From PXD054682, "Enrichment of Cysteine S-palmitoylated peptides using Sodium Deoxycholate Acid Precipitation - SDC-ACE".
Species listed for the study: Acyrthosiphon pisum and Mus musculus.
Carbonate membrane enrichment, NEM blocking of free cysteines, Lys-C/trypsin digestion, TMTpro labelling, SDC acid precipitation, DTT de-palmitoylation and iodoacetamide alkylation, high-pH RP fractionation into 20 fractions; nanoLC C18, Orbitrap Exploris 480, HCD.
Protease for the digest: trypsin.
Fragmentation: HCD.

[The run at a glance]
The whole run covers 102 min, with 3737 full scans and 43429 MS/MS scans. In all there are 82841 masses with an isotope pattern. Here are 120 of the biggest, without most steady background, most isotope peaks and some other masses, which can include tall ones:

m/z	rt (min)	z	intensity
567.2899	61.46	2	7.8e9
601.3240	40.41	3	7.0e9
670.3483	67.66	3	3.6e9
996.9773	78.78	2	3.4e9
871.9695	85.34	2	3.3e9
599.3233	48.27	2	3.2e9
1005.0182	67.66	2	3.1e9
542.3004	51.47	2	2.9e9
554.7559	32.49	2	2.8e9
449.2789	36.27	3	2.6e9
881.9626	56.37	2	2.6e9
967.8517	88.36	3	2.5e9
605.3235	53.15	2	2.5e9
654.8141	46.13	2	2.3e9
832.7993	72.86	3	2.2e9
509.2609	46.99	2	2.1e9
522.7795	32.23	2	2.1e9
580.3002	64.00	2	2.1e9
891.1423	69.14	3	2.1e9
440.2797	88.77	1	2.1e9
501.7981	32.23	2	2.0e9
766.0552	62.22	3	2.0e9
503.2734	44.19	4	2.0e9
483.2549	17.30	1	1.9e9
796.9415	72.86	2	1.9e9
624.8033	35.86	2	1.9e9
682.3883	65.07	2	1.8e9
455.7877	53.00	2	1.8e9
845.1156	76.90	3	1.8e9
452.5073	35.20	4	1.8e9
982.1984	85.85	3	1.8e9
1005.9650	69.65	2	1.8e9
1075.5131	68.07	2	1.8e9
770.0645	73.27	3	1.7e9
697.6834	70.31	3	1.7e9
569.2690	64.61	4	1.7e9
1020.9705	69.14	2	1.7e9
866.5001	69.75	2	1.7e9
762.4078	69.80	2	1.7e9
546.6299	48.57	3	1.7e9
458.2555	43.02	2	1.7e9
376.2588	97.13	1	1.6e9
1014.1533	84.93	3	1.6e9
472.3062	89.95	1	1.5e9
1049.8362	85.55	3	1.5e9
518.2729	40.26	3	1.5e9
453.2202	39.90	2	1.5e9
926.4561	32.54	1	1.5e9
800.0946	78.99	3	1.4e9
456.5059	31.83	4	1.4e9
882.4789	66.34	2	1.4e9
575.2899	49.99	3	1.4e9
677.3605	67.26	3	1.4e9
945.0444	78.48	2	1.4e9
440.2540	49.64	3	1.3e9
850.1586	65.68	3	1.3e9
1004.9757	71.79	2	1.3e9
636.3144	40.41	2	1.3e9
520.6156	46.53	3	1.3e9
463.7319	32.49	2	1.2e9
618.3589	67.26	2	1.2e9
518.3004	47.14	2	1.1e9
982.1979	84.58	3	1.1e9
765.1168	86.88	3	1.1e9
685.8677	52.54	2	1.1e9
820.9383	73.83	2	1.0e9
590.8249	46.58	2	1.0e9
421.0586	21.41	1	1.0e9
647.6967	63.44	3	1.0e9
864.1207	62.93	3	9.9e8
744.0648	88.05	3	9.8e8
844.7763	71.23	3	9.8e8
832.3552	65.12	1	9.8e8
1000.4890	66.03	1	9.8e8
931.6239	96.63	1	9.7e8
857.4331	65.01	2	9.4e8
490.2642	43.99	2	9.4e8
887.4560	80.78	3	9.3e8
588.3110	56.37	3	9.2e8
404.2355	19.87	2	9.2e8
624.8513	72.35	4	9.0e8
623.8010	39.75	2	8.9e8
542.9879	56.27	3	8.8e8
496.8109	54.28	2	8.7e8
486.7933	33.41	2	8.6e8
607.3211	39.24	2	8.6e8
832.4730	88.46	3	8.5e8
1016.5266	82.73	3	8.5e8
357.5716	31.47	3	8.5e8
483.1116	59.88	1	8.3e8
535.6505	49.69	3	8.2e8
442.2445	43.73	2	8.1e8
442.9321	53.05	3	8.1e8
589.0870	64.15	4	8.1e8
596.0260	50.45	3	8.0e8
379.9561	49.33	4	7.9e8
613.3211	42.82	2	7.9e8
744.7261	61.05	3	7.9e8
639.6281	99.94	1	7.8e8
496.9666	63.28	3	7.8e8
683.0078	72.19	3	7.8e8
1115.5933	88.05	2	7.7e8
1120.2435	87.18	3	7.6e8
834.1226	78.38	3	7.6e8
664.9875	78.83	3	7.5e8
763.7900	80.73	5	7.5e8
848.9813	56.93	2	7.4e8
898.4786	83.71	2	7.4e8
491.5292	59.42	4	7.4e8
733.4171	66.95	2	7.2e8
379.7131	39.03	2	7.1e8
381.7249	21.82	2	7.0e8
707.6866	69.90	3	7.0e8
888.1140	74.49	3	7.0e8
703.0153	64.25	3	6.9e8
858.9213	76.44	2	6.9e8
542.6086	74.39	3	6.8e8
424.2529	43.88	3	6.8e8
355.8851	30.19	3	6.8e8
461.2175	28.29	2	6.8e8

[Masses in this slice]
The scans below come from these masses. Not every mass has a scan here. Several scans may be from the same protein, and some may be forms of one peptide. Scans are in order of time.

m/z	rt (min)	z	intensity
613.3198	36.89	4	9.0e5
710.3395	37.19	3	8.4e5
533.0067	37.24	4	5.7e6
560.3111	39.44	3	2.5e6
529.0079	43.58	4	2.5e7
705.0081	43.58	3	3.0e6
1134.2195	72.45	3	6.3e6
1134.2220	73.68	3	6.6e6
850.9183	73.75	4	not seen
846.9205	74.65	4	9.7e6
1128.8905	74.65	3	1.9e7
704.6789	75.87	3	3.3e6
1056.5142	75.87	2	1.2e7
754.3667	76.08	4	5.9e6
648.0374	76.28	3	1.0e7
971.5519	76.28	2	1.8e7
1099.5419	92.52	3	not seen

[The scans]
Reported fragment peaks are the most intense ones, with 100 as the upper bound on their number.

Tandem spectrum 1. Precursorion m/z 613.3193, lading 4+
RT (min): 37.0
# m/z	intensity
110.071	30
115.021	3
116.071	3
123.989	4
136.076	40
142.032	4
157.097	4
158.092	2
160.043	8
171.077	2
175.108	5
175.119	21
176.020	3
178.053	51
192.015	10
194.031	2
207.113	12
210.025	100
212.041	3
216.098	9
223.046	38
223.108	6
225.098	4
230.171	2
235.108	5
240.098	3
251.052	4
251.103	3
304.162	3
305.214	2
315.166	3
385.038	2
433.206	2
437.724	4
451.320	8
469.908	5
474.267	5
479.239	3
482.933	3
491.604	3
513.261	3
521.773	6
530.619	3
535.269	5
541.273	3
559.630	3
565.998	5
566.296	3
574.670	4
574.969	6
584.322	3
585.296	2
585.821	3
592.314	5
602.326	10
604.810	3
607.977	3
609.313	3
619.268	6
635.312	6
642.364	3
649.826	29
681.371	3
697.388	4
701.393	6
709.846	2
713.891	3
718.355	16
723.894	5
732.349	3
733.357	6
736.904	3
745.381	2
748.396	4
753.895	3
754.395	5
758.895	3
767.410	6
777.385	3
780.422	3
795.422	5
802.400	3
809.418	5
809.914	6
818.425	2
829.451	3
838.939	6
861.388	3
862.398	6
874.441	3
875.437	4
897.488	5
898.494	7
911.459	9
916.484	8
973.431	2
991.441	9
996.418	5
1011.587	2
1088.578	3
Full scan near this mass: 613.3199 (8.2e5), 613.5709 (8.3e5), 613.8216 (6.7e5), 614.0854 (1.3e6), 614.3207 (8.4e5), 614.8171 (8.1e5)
What it could be:
1) IQGRELRTNDDHVSQVQAVER: 99%
Protein: IQ motif and SEC7 domain-containing protein 2 (Iqsec2, Q5DU25)
Assignments:
ion	m/z
H immonium	110.071
y1-NH3	158.092
y1	175.119
y2	304.162
internal VSQ	315.166
y4	474.267
b12+++	479.239
b14+++	541.273
y15+++	585.296
b10++	592.314
y5	602.326
b11++	649.826
y6	701.393
b12-NH3++	709.846
b12++	718.355
b14-H2O++	802.400
y7	829.451
b15++	875.437
y8	916.484

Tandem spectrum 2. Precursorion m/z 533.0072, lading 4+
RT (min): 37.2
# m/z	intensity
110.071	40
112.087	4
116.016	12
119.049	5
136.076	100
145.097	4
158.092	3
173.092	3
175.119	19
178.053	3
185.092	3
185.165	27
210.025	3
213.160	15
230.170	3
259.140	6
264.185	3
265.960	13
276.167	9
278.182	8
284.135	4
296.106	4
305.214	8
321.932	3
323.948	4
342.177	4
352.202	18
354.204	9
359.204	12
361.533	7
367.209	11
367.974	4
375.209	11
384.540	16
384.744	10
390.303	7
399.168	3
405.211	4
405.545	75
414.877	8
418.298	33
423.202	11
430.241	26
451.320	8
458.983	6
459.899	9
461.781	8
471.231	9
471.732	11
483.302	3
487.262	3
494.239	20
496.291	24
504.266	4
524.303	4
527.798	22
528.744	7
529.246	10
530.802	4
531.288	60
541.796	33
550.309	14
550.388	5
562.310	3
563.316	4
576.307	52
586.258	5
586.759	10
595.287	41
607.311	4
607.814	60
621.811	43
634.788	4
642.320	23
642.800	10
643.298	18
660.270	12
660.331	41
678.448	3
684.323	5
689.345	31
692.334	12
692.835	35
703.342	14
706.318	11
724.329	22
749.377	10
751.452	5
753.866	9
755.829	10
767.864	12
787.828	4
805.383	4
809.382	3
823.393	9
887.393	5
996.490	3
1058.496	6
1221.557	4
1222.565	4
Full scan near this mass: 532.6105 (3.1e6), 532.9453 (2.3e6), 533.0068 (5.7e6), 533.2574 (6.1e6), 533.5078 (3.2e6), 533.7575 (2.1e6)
What it could be:
1) [TMTpro]-LHGRPGC[Carbamidomethyl]C[Carbamidomethyl]YETAM[Oxidation]TR: 99%
Protein: Peroxisomal carnitine O-octanoyltransferase (Crot, Q9DC50)
Assignments:
ion	m/z
H immonium	110.071
R-NH3 immonium	112.087
Y immonium	136.076
y1-NH3	158.092
y1	175.119
y2-NH3	259.140
y2	276.167
b2++	278.182
tag ion	305.214
y3-CH4SO	359.204
b7+++	361.533
b4++	384.744
a1	390.303
b8+++	414.877
b1	418.298
y3	423.202
y4-CH4SO	430.241
b6++	461.781
y4	494.239
precursor-NH3++++	528.744
y5-CH4SO	531.288
b7++	541.796
y5	595.287
b8++	621.811
y6-CH4SO	660.331
b9++	703.342
y6-H2O	706.318
y6	724.329
b4-NH3	751.452
y13-CH4SO++	755.829
b10++	767.864
y13++	787.828
b11-H2O++	809.382
y7-CH4SO	823.393
y7	887.393

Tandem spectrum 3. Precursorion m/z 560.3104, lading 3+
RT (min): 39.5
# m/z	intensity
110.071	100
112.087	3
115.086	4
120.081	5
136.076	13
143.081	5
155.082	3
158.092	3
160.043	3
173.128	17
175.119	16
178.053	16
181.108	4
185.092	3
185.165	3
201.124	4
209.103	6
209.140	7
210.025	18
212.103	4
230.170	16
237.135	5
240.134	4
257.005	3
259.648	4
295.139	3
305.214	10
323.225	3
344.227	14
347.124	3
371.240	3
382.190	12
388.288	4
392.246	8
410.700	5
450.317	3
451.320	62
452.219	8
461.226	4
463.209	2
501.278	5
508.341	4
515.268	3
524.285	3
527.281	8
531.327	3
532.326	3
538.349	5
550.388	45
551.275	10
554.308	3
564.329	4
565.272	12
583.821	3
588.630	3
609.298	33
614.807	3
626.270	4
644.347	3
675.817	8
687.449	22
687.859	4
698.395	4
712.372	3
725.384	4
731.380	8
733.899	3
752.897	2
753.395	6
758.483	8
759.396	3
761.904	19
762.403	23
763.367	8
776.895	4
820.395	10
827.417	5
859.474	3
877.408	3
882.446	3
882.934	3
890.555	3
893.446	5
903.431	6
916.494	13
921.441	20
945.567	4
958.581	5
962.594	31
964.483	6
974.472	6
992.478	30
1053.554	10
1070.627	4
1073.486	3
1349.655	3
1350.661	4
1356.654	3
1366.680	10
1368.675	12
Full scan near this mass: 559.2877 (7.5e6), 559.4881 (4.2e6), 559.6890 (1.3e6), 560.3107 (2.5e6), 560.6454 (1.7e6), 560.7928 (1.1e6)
What it could be:
1) [TMTpro]-SC[Carbamidomethyl]GPGGTAHVK[TMTpro]: 99%
Protein: ubiquitinyl hydrolase 1 (Usp31, E9Q6Y8)
Assignments:
ion	m/z
H immonium	110.071
internal GP	155.082
internal AH-CO	181.108
internal AH	209.103
internal HV-CO	209.140
internal GPG	212.103
internal HV	237.135
tag ion	305.214
y3++	344.227
b1	392.246
y1	451.320
a2	524.285
y2	550.388
precursor-H2O+++	554.308
y9++	564.329
b9++	565.272
b3	609.298
b10++	614.807
y10++	644.347
y3	687.449
y4	758.483
b5	763.367
b6	820.395
a7	893.446
b7-H2O	903.431
b7	921.441
a8	964.483
b8-H2O	974.472
b8	992.478
y8	1070.627

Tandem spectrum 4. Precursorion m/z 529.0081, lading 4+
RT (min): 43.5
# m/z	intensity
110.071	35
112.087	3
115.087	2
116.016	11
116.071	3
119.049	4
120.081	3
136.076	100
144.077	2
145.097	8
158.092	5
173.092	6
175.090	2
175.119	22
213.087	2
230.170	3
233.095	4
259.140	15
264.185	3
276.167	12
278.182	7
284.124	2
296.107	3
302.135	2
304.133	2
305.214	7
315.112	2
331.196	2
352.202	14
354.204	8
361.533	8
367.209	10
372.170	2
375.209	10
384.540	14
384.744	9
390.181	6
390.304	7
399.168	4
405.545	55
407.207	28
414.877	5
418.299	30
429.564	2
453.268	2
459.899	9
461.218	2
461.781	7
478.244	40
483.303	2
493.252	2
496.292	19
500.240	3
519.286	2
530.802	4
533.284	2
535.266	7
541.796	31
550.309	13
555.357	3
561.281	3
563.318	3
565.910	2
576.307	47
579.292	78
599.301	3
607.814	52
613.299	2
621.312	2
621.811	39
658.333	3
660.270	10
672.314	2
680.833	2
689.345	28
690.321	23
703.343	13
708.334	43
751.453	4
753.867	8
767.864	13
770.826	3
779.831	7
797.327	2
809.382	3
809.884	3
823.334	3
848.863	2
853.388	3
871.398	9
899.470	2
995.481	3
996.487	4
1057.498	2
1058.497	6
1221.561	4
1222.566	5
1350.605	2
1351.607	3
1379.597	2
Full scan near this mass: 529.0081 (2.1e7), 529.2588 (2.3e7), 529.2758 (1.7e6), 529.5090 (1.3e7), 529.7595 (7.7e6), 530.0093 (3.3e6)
Relative to scan 2, the neutral mass is about 16.00 Da lighter. Shared peaks include scan 2's b7++, b7+++, b8++, b8+++, b9++, b10++, y1 and y2. Shifted by that mass: scan 2's y3 to 407.207, y4 to 478.244, y5 to 579.292, y6 to 708.334, y7 to 871.398.
What it could be:
1) [TMTpro]-LHGRPGC[Carbamidomethyl]C[Carbamidomethyl]YETAMTR: 99%
Protein: Peroxisomal carnitine O-octanoyltransferase (Crot, Q9DC50)
Assignments:
ion	m/z
H immonium	110.071
R-NH3 immonium	112.087
Y immonium	136.076
internal TA-CO	145.097
y1-NH3	158.092
internal TA	173.092
y1	175.119
internal MT	233.095
y2-NH3	259.140
y2	276.167
b2++	278.182
internal ETA-H2O	284.124
internal ETA	302.135
internal TAM	304.133
tag ion	305.214
internal PGC[Carbamidomethyl]	315.112
b7+++	361.533
b4++	384.744
y3-NH3	390.181
a1	390.304
y3	407.207
b8+++	414.877
b1	418.299
b6-NH3++	453.268
y4-NH3	461.218
b6++	461.781
y4	478.244
b7-NH3++	533.284
b7++	541.796
b2	555.357
y5-H2O	561.281
y14+++	565.910
y5	579.292
b8++	621.811
y6-H2O	690.321
b9++	703.343
y6	708.334
b4-NH3	751.453
b10++	767.864
y13-H2O++	770.826
y13++	779.831
b11-H2O++	809.382
b11-H2O++ isotope	809.884
y7-H2O	853.388
y7	871.398

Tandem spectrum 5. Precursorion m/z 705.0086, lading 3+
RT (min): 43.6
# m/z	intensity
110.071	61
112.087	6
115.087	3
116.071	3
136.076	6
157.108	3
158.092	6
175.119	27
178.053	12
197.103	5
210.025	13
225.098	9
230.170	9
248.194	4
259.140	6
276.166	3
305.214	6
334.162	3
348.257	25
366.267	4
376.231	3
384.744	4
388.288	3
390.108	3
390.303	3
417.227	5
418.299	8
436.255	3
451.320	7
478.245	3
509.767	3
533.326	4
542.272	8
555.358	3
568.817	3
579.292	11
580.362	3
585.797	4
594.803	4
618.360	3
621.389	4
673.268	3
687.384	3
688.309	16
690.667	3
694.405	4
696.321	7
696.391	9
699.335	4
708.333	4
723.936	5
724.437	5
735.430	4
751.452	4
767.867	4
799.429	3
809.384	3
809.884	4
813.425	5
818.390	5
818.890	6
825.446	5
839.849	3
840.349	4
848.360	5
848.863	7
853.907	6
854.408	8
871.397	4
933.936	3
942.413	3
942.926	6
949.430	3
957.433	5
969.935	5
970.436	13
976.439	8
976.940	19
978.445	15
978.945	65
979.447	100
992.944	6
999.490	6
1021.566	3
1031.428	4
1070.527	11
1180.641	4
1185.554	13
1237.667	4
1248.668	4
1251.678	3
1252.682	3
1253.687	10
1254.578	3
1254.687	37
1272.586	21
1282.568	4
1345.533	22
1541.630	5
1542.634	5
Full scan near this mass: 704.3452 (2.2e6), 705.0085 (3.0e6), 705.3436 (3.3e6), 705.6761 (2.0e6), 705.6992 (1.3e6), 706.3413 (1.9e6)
The same neutral mass as scan 4, in a different charge state and at about the same time. The peaks in common include scan 4's b4++, b10++, y1, y2, y4, y5, y6 and y7.
What it could be:
1) [TMTpro]-LHGRPGC[Carbamidomethyl]C[Carbamidomethyl]YETAMTR: 99%
Protein: Peroxisomal carnitine O-octanoyltransferase (Crot, Q9DC50)
Assignments:
ion	m/z
H immonium	110.071
R-NH3 immonium	112.087
Y immonium	136.076
y1-H2O	157.108
y1-NH3	158.092
y1	175.119
y2-NH3	259.140
y2	276.166
tag ion	305.214
b4-NH3++	376.231
b4++	384.744
a1	390.303
b1	418.299
y4	478.245
b2	555.358
y5	579.292
y11++	673.268
precursor-NH3+++	699.335
y6	708.333
b4-NH3	751.452
b10++	767.867
b11-H2O++	809.384
b11-H2O++ isotope	809.884
b11++	818.390
b11++ isotope	818.890
y14-NH3++	839.849
y14-NH3++ isotope	840.349
y14++	848.360
y14++ isotope	848.863
b12++	853.907
b12++ isotope	854.408
y7	871.397
y8	1031.428
y11	1345.533
y13-NH3	1541.630
y13-NH3 isotope	1542.634

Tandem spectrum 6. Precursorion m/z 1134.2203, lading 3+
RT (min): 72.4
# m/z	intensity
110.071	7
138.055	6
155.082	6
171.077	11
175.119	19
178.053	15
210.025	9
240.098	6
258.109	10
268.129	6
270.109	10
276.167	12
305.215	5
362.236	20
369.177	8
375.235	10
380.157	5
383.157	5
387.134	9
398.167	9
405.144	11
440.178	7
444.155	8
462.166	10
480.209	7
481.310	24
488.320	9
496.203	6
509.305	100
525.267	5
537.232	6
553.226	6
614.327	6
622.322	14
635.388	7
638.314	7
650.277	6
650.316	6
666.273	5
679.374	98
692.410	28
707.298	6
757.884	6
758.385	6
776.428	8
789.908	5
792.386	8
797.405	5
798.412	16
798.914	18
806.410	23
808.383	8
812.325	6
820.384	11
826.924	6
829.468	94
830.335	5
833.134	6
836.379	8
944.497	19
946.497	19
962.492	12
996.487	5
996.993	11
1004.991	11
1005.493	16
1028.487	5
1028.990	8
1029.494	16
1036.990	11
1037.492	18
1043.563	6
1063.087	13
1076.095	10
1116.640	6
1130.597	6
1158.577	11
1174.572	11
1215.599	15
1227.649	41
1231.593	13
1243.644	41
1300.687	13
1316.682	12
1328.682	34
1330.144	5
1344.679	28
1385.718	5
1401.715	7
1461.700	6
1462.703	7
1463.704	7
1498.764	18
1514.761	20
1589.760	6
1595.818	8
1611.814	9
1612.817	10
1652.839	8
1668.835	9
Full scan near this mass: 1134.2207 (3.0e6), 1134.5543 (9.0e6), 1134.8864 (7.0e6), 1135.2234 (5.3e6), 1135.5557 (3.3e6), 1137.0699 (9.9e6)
What it could be:
1) [TMTpro]-GFP[Oxidation]GPP[Oxidation]GPDGLP[Oxidation]GSM[Oxidation]GPP[Oxidation]GTP[Oxidation]SVDHGFLVTR: 35%
2) [TMTpro]-GFP[Oxidation]GPP[Oxidation]GP[Oxidation]DGLP[Oxidation]GSM[Oxidation]GPP[Oxidation]GTPSVDHGFLVTR: 35%
Protein: Collagen alpha-1(IV) chain (Col4a1, P02463), if the peptide is right
Assignments under the best match:
ion	m/z
H immonium	110.071
internal GP	155.082
internal P[Oxidation]G	171.077
y1	175.119
internal P[Oxidation]GS-H2O	240.098
internal P[Oxidation]GS	258.109
internal P[Oxidation]GP	268.129
internal GPD	270.109
y2	276.167
tag ion	305.215
b1	362.236
internal PP[Oxidation]GT	369.177
y3	375.235
internal P[Oxidation]GPD	383.157
internal P[Oxidation]GSM[Oxidation]	405.144
internal P[Oxidation]GPDG	440.178
internal P[Oxidation]GSM[Oxidation]G	462.166
internal PP[Oxidation]GPD	480.209
a2	481.310
y4	488.320
b2	509.305
internal PP[Oxidation]GPDG	537.232
y11++	622.322
y5	635.388
b4	679.374
y6	692.410
y14++	757.884
y14++ isotope	758.385
b5	776.428
y15-H2O++	797.405
y15++	806.410
y7	829.468
y8	944.497
b7	946.497
y20-CH4SO++	1004.991
y20-CH4SO++ isotope	1005.493
y20++	1036.990
y20++ isotope	1037.492
y10	1130.597
b9	1158.577
b10	1215.599
y11	1243.644
a11	1300.687
b11	1328.682
y13	1401.715
b13	1498.764
y14	1514.761
y15	1611.814
y15 isotope	1612.817
y16	1668.835

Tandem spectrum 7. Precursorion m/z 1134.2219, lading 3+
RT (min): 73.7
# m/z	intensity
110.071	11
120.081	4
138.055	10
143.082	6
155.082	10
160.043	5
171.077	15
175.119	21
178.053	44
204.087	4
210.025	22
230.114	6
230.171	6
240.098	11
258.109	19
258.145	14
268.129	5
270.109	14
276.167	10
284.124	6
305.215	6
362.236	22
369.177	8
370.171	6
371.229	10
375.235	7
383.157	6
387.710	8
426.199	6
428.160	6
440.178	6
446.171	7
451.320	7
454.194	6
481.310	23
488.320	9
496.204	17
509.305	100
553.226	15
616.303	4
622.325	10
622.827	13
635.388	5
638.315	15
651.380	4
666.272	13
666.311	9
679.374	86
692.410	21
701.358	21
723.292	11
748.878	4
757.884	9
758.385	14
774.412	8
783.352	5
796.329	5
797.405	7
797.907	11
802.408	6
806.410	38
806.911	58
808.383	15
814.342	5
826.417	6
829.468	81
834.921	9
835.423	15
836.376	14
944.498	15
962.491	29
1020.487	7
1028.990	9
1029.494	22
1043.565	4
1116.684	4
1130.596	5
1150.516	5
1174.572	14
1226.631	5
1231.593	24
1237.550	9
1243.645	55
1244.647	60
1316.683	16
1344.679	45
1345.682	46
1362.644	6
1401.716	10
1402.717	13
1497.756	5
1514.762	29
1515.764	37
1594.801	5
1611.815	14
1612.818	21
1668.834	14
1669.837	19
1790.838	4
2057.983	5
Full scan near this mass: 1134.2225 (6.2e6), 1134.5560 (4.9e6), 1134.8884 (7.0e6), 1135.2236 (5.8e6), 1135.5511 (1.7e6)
What it could be:
1) [TMTpro]-GFP[Oxidation]GP[Oxidation]P[Oxidation]GPDGLP[Oxidation]GSMGPP[Oxidation]GTP[Oxidation]SVDHGFLVTR: 55%
2) [TMTpro]-GFP[Oxidation]GP[Oxidation]P[Oxidation]GPDGLPGSM[Oxidation]GPP[Oxidation]GTP[Oxidation]SVDHGFLVTR: 15%
Protein: Collagen alpha-1(IV) chain (Col4a1, P02463), if the peptide is right
Assignments under the best match:
ion	m/z
H immonium	110.071
F immonium	120.081
internal P[Oxidation]G-CO	143.082
internal GP	155.082
internal P[Oxidation]G	171.077
y1	175.119
internal P[Oxidation]GS-H2O	240.098
internal P[Oxidation]GS	258.109
internal P[Oxidation]GP	268.129
internal GPD	270.109
y2	276.167
internal P[Oxidation]GP[Oxidation]	284.124
tag ion	305.215
b1	362.236
internal PP[Oxidation]GT	369.177
y3	375.235
internal P[Oxidation]GPD	383.157
internal P[Oxidation]GPDG	440.178
internal P[Oxidation]GSMG	446.171
internal P[Oxidation]GP[Oxidation]P[Oxidation]G	454.194
a2	481.310
y4	488.320
internal P[Oxidation]P[Oxidation]GPD	496.204
b2	509.305
internal P[Oxidation]P[Oxidation]GPDG	553.226
y11++	622.325
y11++ isotope	622.827
y5	635.388
a4	651.380
b4	679.374
y6	692.410
y13++	701.358
y14-H2O++	748.878
y14++	757.884
y14++ isotope	758.385
b5-H2O	774.412
y15-H2O++	797.405
y15-H2O++ isotope	797.907
y15++	806.410
y15++ isotope	806.911
y7	829.468
y16++	834.921
y16++ isotope	835.423
y8	944.498
b7	962.491
y20-NH3++	1020.487
y20++	1028.990
y20++ isotope	1029.494
y9	1043.565
y10	1130.596
b9	1174.572
b10	1231.593
y11	1243.645
y11 isotope	1244.647
a11	1316.683
b11	1344.679
b11 isotope	1345.682
y13	1401.716
y13 isotope	1402.717
y15-NH3	1594.801
y15	1611.815
y15 isotope	1612.818
y16	1668.834
y16 isotope	1669.837

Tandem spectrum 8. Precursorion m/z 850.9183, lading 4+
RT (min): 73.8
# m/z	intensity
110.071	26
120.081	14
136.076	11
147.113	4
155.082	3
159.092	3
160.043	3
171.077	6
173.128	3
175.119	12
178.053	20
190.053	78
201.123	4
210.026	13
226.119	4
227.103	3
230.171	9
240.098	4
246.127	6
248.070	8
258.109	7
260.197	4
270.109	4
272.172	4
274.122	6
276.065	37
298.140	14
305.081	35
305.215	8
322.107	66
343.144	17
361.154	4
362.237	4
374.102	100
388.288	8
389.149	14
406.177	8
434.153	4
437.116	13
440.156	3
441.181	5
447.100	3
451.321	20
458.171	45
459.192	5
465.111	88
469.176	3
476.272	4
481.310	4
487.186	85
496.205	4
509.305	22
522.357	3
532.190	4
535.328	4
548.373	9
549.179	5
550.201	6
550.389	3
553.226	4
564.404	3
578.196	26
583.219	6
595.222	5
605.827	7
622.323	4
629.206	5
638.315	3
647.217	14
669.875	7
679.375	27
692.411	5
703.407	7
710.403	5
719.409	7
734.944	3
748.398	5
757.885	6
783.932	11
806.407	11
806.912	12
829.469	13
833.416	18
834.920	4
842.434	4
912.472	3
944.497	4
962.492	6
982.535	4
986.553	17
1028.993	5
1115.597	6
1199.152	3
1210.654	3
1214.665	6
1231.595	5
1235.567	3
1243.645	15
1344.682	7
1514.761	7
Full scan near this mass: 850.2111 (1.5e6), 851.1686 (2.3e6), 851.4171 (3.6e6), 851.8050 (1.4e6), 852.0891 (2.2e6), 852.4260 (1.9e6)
What it could be:
1) [TMTpro]-GFP[Oxidation]GP[Oxidation]P[Oxidation]GPDGLP[Oxidation]GSMGPP[Oxidation]GTP[Oxidation]SVDHGFLVTR: 45%
2) [TMTpro]-GFP[Oxidation]GP[Oxidation]P[Oxidation]GPDGLPGSM[Oxidation]GPP[Oxidation]GTP[Oxidation]SVDHGFLVTR: 30%
Protein: Collagen alpha-1(IV) chain (Col4a1, P02463), if the peptide is right
Assignments under the best match:
ion	m/z
H immonium	110.071
F immonium	120.081
y1	175.119
tag ion	305.215
b1	362.237
a2	481.310
b2	509.305
y11++	622.323
b4	679.375
y6	692.411
y14++	757.885
y15++	806.407
y15++ isotope	806.912
y7	829.469
y16++	834.920
y8	944.497
b7	962.492
y20++	1028.993
b10	1231.595
y11	1243.645
b11	1344.682

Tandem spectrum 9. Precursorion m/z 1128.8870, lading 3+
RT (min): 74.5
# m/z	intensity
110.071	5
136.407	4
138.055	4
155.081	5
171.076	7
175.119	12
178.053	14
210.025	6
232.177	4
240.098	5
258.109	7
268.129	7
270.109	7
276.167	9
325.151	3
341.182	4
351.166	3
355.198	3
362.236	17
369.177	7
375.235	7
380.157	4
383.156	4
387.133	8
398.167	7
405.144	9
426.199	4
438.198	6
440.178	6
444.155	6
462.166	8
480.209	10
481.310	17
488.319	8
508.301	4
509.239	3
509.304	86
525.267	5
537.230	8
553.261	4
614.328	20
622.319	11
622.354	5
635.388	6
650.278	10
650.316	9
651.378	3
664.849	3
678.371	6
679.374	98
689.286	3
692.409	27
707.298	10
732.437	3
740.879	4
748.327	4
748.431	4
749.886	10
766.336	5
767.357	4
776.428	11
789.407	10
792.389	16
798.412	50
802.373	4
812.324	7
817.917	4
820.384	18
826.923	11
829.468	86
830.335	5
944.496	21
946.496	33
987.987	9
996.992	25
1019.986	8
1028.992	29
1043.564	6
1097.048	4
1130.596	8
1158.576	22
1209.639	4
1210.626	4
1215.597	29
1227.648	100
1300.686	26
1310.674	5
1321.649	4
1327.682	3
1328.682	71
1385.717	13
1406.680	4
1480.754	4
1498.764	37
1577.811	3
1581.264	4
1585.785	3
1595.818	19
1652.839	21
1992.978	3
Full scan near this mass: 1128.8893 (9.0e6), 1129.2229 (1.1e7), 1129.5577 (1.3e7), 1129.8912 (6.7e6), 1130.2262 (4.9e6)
What it could be:
1) [TMTpro]-GFP[Oxidation]GPP[Oxidation]GPDGLP[Oxidation]GSM[Oxidation]GPP[Oxidation]GTPSVDHGFLVTR: 75%
Protein: Collagen alpha-1(IV) chain (Col4a1, P02463), if the peptide is right
Assignments:
ion	m/z
H immonium	110.071
internal GP	155.081
internal P[Oxidation]G	171.076
y1	175.119
internal P[Oxidation]GS-H2O	240.098
internal P[Oxidation]GS	258.109
internal P[Oxidation]GP	268.129
internal GPD	270.109
y2	276.167
internal GPP[Oxidation]G	325.151
internal GLP[Oxidation]G	341.182
b1	362.236
internal PP[Oxidation]GT	369.177
y3	375.235
internal P[Oxidation]GPD	383.156
internal P[Oxidation]GSM[Oxidation]	405.144
internal P[Oxidation]GPP[Oxidation]G	438.198
internal P[Oxidation]GPDG	440.178
internal P[Oxidation]GSM[Oxidation]G	462.166
internal PP[Oxidation]GPD	480.209
a2	481.310
y4	488.319
b2	509.304
internal PP[Oxidation]GPDG	537.230
internal P[Oxidation]GPDGL	553.261
y11++	614.328
b3	622.354
y5	635.388
a4	651.378
y12++	664.849
b4	679.374
y6	692.409
y14-H2O++	740.879
a5	748.431
y14++	749.886
b5	776.428
y15-H2O++	789.407
y15++	798.412
y16-H2O++	817.917
y16++	826.923
y7	829.468
y8	944.496
b7	946.496
y20-CH4SO++	996.992
y20-H2O++	1019.986
y20++	1028.992
y10	1130.596
b9	1158.576
y11-H2O	1209.639
y11-NH3	1210.626
b10	1215.597
y11	1227.648
a11	1300.686
b11-H2O	1310.674
b11	1328.682
y13	1385.717
y15-H2O	1577.811
b14	1585.785
y15	1595.818
y16	1652.839
y20-CH4SO	1992.978

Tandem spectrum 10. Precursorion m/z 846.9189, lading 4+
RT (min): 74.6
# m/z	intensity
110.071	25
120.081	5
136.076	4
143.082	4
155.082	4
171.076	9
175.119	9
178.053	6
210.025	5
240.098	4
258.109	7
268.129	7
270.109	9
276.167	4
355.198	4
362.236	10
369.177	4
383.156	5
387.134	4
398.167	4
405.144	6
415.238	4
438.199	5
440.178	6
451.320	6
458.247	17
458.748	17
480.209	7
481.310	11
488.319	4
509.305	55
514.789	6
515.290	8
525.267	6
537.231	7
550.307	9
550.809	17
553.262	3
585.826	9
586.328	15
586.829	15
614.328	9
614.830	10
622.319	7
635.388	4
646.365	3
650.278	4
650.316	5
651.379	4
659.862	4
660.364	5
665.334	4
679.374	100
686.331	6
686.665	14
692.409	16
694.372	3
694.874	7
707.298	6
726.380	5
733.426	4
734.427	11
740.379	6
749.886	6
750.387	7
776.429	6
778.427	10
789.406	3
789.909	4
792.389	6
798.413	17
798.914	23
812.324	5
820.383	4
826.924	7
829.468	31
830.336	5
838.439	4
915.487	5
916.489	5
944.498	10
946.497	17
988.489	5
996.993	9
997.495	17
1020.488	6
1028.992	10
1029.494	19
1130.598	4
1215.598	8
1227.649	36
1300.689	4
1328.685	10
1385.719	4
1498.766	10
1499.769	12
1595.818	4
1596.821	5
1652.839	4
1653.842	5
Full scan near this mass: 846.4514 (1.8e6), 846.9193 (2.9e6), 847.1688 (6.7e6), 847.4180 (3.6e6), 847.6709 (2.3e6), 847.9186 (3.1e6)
What it could be:
1) [TMTpro]-GFP[Oxidation]GPP[Oxidation]GPDGLP[Oxidation]GSM[Oxidation]GPP[Oxidation]GTPSVDHGFLVTR: 70%
Protein: Collagen alpha-1(IV) chain (Col4a1, P02463), if the peptide is right
Assignments:
ion	m/z
H immonium	110.071
F immonium	120.081
internal P[Oxidation]G-CO	143.082
internal GP	155.082
internal P[Oxidation]G	171.076
y1	175.119
internal P[Oxidation]GS-H2O	240.098
internal P[Oxidation]GS	258.109
internal P[Oxidation]GP	268.129
internal GPD	270.109
y2	276.167
b1	362.236
internal PP[Oxidation]GT	369.177
internal P[Oxidation]GPD	383.156
internal P[Oxidation]GSM[Oxidation]	405.144
y7++	415.238
internal P[Oxidation]GPP[Oxidation]G	438.199
internal P[Oxidation]GPDG	440.178
internal PP[Oxidation]GPD	480.209
a2	481.310
y4	488.319
b2	509.305
internal PP[Oxidation]GPDG	537.231
internal P[Oxidation]GPDGL	553.262
y11++	614.328
y11++ isotope	614.830
y5	635.388
a4	651.379
b4	679.374
y20+++	686.331
y6	692.409
y14++	749.886
y14++ isotope	750.387
b5	776.429
y15-H2O++	789.406
y15-H2O++ isotope	789.909
y15++	798.413
y15++ isotope	798.914
y16++	826.924
y7	829.468
y8	944.498
b7	946.497
y20-CH4SO++	996.993
y20-CH4SO++ isotope	997.495
y20-NH3++	1020.488
y20++	1028.992
y20++ isotope	1029.494
y10	1130.598
b10	1215.598
y11	1227.649
a11	1300.689
b11	1328.685
y13	1385.719
y15	1595.818
y15 isotope	1596.821
y16	1652.839
y16 isotope	1653.842

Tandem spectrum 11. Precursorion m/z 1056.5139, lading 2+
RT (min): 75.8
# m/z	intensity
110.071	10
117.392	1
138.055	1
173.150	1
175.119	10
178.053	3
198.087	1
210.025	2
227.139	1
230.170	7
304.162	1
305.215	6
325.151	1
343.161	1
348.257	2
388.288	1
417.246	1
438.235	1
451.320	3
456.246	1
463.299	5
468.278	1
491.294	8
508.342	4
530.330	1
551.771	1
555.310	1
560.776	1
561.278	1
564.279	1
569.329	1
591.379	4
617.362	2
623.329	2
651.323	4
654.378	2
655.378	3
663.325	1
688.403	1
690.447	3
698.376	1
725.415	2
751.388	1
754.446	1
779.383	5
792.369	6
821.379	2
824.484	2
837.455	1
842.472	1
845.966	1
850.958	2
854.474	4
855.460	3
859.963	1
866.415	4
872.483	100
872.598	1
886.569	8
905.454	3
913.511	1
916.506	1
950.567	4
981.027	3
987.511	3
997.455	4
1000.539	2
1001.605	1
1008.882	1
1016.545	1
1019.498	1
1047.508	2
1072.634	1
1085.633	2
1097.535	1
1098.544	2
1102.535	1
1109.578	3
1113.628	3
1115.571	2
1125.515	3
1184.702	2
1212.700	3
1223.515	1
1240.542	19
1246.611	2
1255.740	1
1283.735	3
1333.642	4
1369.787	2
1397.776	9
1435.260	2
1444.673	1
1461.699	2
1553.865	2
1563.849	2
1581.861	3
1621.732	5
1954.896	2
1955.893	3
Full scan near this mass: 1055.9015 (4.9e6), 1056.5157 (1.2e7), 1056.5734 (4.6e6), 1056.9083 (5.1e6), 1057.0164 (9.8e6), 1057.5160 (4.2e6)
What it could be:
1) [TMTpro]-WC[Carbamidomethyl]QSMQDPSASLLER: 99%
Protein: Peroxisomal carnitine O-octanoyltransferase (Crot, Q9DC50)
Assignments:
ion	m/z
y1	175.119
y2	304.162
tag ion	305.215
internal PSAS	343.161
y3	417.246
internal PSASL	456.246
a1	463.299
b1	491.294
y4	530.330
internal PSASLL	569.329
y5	617.362
a2	623.329
b2	651.323
y6	688.403
a3	751.388
b3	779.383
y8-H2O	854.474
y8-NH3	855.460
b4	866.415
y8	872.483
y9	987.511
b5	997.455
precursor-H2O++	1047.508
y10-NH3	1098.544
y10	1115.571
b6	1125.515
b7-NH3	1223.515
b7	1240.542
y11	1246.611
y12	1333.642
y13-NH3	1444.673
y13	1461.699
y14	1621.732

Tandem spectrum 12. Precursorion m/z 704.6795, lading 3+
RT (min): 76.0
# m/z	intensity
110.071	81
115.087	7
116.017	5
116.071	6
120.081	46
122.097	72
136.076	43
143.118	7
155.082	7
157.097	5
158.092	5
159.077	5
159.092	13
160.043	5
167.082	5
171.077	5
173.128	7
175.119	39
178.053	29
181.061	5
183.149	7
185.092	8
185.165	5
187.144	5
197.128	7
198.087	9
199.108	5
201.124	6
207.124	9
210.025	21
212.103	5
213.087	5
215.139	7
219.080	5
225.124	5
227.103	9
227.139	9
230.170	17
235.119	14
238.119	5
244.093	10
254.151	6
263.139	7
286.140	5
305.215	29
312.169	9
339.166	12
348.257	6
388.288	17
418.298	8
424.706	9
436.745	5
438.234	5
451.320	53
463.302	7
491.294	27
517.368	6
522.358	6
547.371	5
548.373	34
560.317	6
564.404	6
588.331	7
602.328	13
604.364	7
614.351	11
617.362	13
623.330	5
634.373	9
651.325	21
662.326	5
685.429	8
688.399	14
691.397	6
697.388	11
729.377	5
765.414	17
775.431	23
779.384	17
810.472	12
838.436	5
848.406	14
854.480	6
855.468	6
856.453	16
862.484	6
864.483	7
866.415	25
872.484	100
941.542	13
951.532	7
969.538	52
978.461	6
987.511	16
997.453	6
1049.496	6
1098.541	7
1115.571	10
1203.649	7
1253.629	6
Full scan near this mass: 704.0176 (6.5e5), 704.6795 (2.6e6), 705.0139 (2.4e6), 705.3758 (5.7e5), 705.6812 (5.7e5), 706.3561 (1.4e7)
The same neutral mass as scan 11, at another charge and at about the same time. The peaks in common include scan 11's b4, b5, y1, y5, y6, y8, y9 and y10.
What it could be:
1) [TMTpro]-WC[Carbamidomethyl]QSMQDPSASLLER: 99%
Protein: Peroxisomal carnitine O-octanoyltransferase (Crot, Q9DC50)
Assignments:
ion	m/z
y1-NH3	158.092
W immonium	159.092
y1	175.119
tag ion	305.215
y8++	436.745
a1	463.302
b1	491.294
y5	617.362
a2	623.330
b2	651.325
y6	688.399
y7	775.431
b3	779.384
b4-H2O	848.406
y8-H2O	854.480
b4	866.415
y8	872.484
y9	987.511
b5	997.453
y10-NH3	1098.541
y10	1115.571

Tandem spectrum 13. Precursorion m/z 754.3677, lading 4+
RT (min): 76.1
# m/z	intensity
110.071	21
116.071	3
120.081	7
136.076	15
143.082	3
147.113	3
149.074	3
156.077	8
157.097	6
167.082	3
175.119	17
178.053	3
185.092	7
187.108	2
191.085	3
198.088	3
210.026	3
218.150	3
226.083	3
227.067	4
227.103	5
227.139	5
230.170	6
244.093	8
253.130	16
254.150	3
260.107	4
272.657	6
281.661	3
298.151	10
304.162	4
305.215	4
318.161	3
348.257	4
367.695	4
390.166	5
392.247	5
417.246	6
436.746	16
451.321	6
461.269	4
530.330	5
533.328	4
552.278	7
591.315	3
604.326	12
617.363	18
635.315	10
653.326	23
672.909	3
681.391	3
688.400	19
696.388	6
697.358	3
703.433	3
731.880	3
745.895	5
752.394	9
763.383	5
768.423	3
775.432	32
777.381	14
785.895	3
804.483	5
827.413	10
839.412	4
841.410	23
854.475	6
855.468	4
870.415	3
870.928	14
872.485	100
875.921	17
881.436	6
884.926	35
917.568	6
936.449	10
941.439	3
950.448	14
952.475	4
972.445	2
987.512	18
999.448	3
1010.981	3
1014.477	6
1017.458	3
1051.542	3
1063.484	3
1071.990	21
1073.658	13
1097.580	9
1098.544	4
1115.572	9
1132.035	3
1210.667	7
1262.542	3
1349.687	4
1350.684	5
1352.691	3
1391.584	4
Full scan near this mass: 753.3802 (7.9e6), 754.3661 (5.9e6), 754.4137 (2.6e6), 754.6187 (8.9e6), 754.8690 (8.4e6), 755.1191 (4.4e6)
Against scan 12, the neutral mass is about 902.43 Da heavier. Recurring here: that scan's y1, y5, y6, y7, y8, y8++, y9 and y10.
What it could be:
1) [TMTpro]-SC[Carbamidomethyl]TVEAVRWC[Carbamidomethyl]QSMQDPSASLLER: 99%
Protein: Peroxisomal carnitine O-octanoyltransferase (Crot, Q9DC50)
Assignments:
ion	m/z
internal PS-CO	157.097
internal PS-H2O	167.082
y1	175.119
internal PS	185.092
internal QD	244.093
internal MQ	260.107
y2	304.162
tag ion	305.215
b1	392.247
y3	417.246
y8++	436.746
y4	530.330
b2	552.278
b8++	604.326
y5	617.363
b3-H2O	635.315
b3	653.326
y6	688.400
b4	752.394
y7	775.432
b10++	777.381
b11++	841.410
y8-H2O	854.475
y8	872.485
b12-H2O++	875.921
b5	881.436
b12++	884.926
b13-H2O++	941.439
b13++	950.448
b6	952.475
y9	987.512
b14++	1014.477
b7	1051.542
b15-NH3++	1063.484
b15++	1071.990
y10-NH3	1098.544
y10	1115.572
y19++	1132.035

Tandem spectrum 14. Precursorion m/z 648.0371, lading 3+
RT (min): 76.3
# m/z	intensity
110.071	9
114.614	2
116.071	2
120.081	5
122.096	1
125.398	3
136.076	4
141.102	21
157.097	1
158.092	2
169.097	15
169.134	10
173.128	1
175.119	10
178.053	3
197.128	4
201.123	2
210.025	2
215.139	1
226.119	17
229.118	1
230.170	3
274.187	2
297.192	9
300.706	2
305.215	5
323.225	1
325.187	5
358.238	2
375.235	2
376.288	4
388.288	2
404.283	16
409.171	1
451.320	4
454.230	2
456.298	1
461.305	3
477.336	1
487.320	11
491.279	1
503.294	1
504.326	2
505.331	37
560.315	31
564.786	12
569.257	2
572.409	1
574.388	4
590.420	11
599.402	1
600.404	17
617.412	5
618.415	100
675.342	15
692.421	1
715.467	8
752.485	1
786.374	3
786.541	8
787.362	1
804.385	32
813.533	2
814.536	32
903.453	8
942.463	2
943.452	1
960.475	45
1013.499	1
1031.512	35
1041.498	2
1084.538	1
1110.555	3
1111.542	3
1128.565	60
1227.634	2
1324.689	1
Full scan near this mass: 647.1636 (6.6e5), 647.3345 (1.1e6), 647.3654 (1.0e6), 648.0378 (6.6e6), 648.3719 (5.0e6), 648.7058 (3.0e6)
What it could be:
1) [TMTpro]-VTIPVPAGVEDGQTVR: 99%
Protein: DnaJ homolog subfamily A member 3, mitochondrial (Dnaja3, Q99M87)
Assignments:
ion	m/z
internal PA-CO	141.102
internal GV	157.097
y1-NH3	158.092
internal PA	169.097
internal PV-CO	169.134
internal TV-CO	173.128
y1	175.119
internal PV	197.128
internal TV	201.123
internal TI	215.139
internal PAG	226.119
internal VE	229.118
y2	274.187
tag ion	305.215
internal VPAG	325.187
y3	375.235
a1	376.288
b1	404.283
internal PAGVE	454.230
a2	477.336
b2-H2O	487.320
y4	503.294
b2	505.331
y5	560.315
y11++	564.786
internal PAGVED	569.257
a3	590.420
b3-H2O	600.404
b3	618.415
y6	675.342
b4	715.467
y7-H2O	786.374
a5	786.541
y7-NH3	787.362
y7	804.385
b5	814.536
y8	903.453
y9-H2O	942.463
y9-NH3	943.452
y9	960.475
y10-H2O	1013.499
y10	1031.512
y11-H2O	1110.555
y11-NH3	1111.542
y11	1128.565
y12	1227.634
y13	1324.689

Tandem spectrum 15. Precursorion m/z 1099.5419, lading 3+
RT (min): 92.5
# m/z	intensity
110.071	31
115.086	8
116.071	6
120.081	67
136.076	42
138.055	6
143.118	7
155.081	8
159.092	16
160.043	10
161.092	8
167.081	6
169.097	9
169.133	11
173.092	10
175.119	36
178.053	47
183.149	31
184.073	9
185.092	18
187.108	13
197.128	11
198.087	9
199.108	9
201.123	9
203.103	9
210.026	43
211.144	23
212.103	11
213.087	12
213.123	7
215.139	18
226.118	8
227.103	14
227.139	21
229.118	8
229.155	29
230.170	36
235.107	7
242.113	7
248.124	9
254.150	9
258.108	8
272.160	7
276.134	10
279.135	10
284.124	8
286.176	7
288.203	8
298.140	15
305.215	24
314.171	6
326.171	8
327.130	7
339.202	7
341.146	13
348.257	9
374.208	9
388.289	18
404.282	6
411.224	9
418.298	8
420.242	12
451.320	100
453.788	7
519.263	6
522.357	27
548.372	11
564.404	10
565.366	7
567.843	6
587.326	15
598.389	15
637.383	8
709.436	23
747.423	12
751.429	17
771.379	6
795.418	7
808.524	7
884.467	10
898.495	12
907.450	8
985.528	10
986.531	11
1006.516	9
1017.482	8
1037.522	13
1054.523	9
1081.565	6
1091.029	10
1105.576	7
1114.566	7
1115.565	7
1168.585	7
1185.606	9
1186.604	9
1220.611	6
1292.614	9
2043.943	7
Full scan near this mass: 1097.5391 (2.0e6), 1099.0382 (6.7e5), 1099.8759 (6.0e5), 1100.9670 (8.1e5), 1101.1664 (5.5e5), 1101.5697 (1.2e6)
What it could be:
1) [TMTpro]-DVLDC[Carbamidomethyl]VVDEMDFSSMDLDDALRK[TMTpro]: 90%
Protein: IQ motif and SEC7 domain-containing protein 2 (Iqsec2, Q5DU25)
Assignments:
ion	m/z
F immonium	120.081
tag ion	305.215
b1	420.242
y1	451.320
y5++	453.788
y7++	567.843
b4	747.423
b5	907.450
b6	1006.516
b7	1105.576
b8	1220.611

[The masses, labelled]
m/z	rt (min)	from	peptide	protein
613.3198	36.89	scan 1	IQGRELRTNDDHVSQVQAVER	Iqsec2
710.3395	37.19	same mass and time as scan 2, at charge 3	[TMTpro]-LHGRPGC[Carbamidomethyl]C[Carbamidomethyl]YETAM[Oxidation]TR	Crot
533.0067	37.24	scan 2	[TMTpro]-LHGRPGC[Carbamidomethyl]C[Carbamidomethyl]YETAM[Oxidation]TR	Crot
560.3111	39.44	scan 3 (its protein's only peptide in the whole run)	[TMTpro]-SC[Carbamidomethyl]GPGGTAHVK[TMTpro]	Usp31 (rests on one peptide)
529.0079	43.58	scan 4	[TMTpro]-LHGRPGC[Carbamidomethyl]C[Carbamidomethyl]YETAMTR	Crot
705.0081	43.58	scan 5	[TMTpro]-LHGRPGC[Carbamidomethyl]C[Carbamidomethyl]YETAMTR	Crot
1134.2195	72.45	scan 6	[TMTpro]-GFP[Oxidation]GPP[Oxidation]GPDGLP[Oxidation]GSM[Oxidation]GPP[Oxidation]GTP[Oxidation]SVDHGFLVTR (only a guess)	Col4a1, if the peptide is right
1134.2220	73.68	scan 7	[TMTpro]-GFP[Oxidation]GP[Oxidation]P[Oxidation]GPDGLP[Oxidation]GSMGPP[Oxidation]GTP[Oxidation]SVDHGFLVTR (uncertain)	Col4a1, if the peptide is right
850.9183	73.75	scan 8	[TMTpro]-GFP[Oxidation]GP[Oxidation]P[Oxidation]GPDGLP[Oxidation]GSMGPP[Oxidation]GTP[Oxidation]SVDHGFLVTR (only a guess)	Col4a1, if the peptide is right
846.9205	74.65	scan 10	[TMTpro]-GFP[Oxidation]GPP[Oxidation]GPDGLP[Oxidation]GSM[Oxidation]GPP[Oxidation]GTPSVDHGFLVTR (uncertain)	Col4a1, if the peptide is right
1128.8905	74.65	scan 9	[TMTpro]-GFP[Oxidation]GPP[Oxidation]GPDGLP[Oxidation]GSM[Oxidation]GPP[Oxidation]GTPSVDHGFLVTR (uncertain)	Col4a1, if the peptide is right
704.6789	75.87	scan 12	[TMTpro]-WC[Carbamidomethyl]QSMQDPSASLLER	Crot
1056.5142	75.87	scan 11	[TMTpro]-WC[Carbamidomethyl]QSMQDPSASLLER	Crot
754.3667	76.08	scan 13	[TMTpro]-SC[Carbamidomethyl]TVEAVRWC[Carbamidomethyl]QSMQDPSASLLER	Crot
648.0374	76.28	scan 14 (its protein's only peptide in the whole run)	[TMTpro]-VTIPVPAGVEDGQTVR	Dnaja3 (rests on one peptide)
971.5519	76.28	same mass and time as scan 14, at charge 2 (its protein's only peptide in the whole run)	[TMTpro]-VTIPVPAGVEDGQTVR	Dnaja3 (rests on one peptide)
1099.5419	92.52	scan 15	[TMTpro]-DVLDC[Carbamidomethyl]VVDEMDFSSMDLDDALRK[TMTpro]	Iqsec2

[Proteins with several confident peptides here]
- Scans 1 and 15: 2 peptides of IQ motif and SEC7 domain-containing protein 2 (Iqsec2, Q5DU25). These scans cover residues 807-829 and 926-946 of its 1478 residues.
- Scans 2, 4, 5, 11, 12 and 13: 3 peptides of Peroxisomal carnitine O-octanoyltransferase (Crot, Q9DC50). These scans cover residues 431-445 and 457-479 of its 612 residues.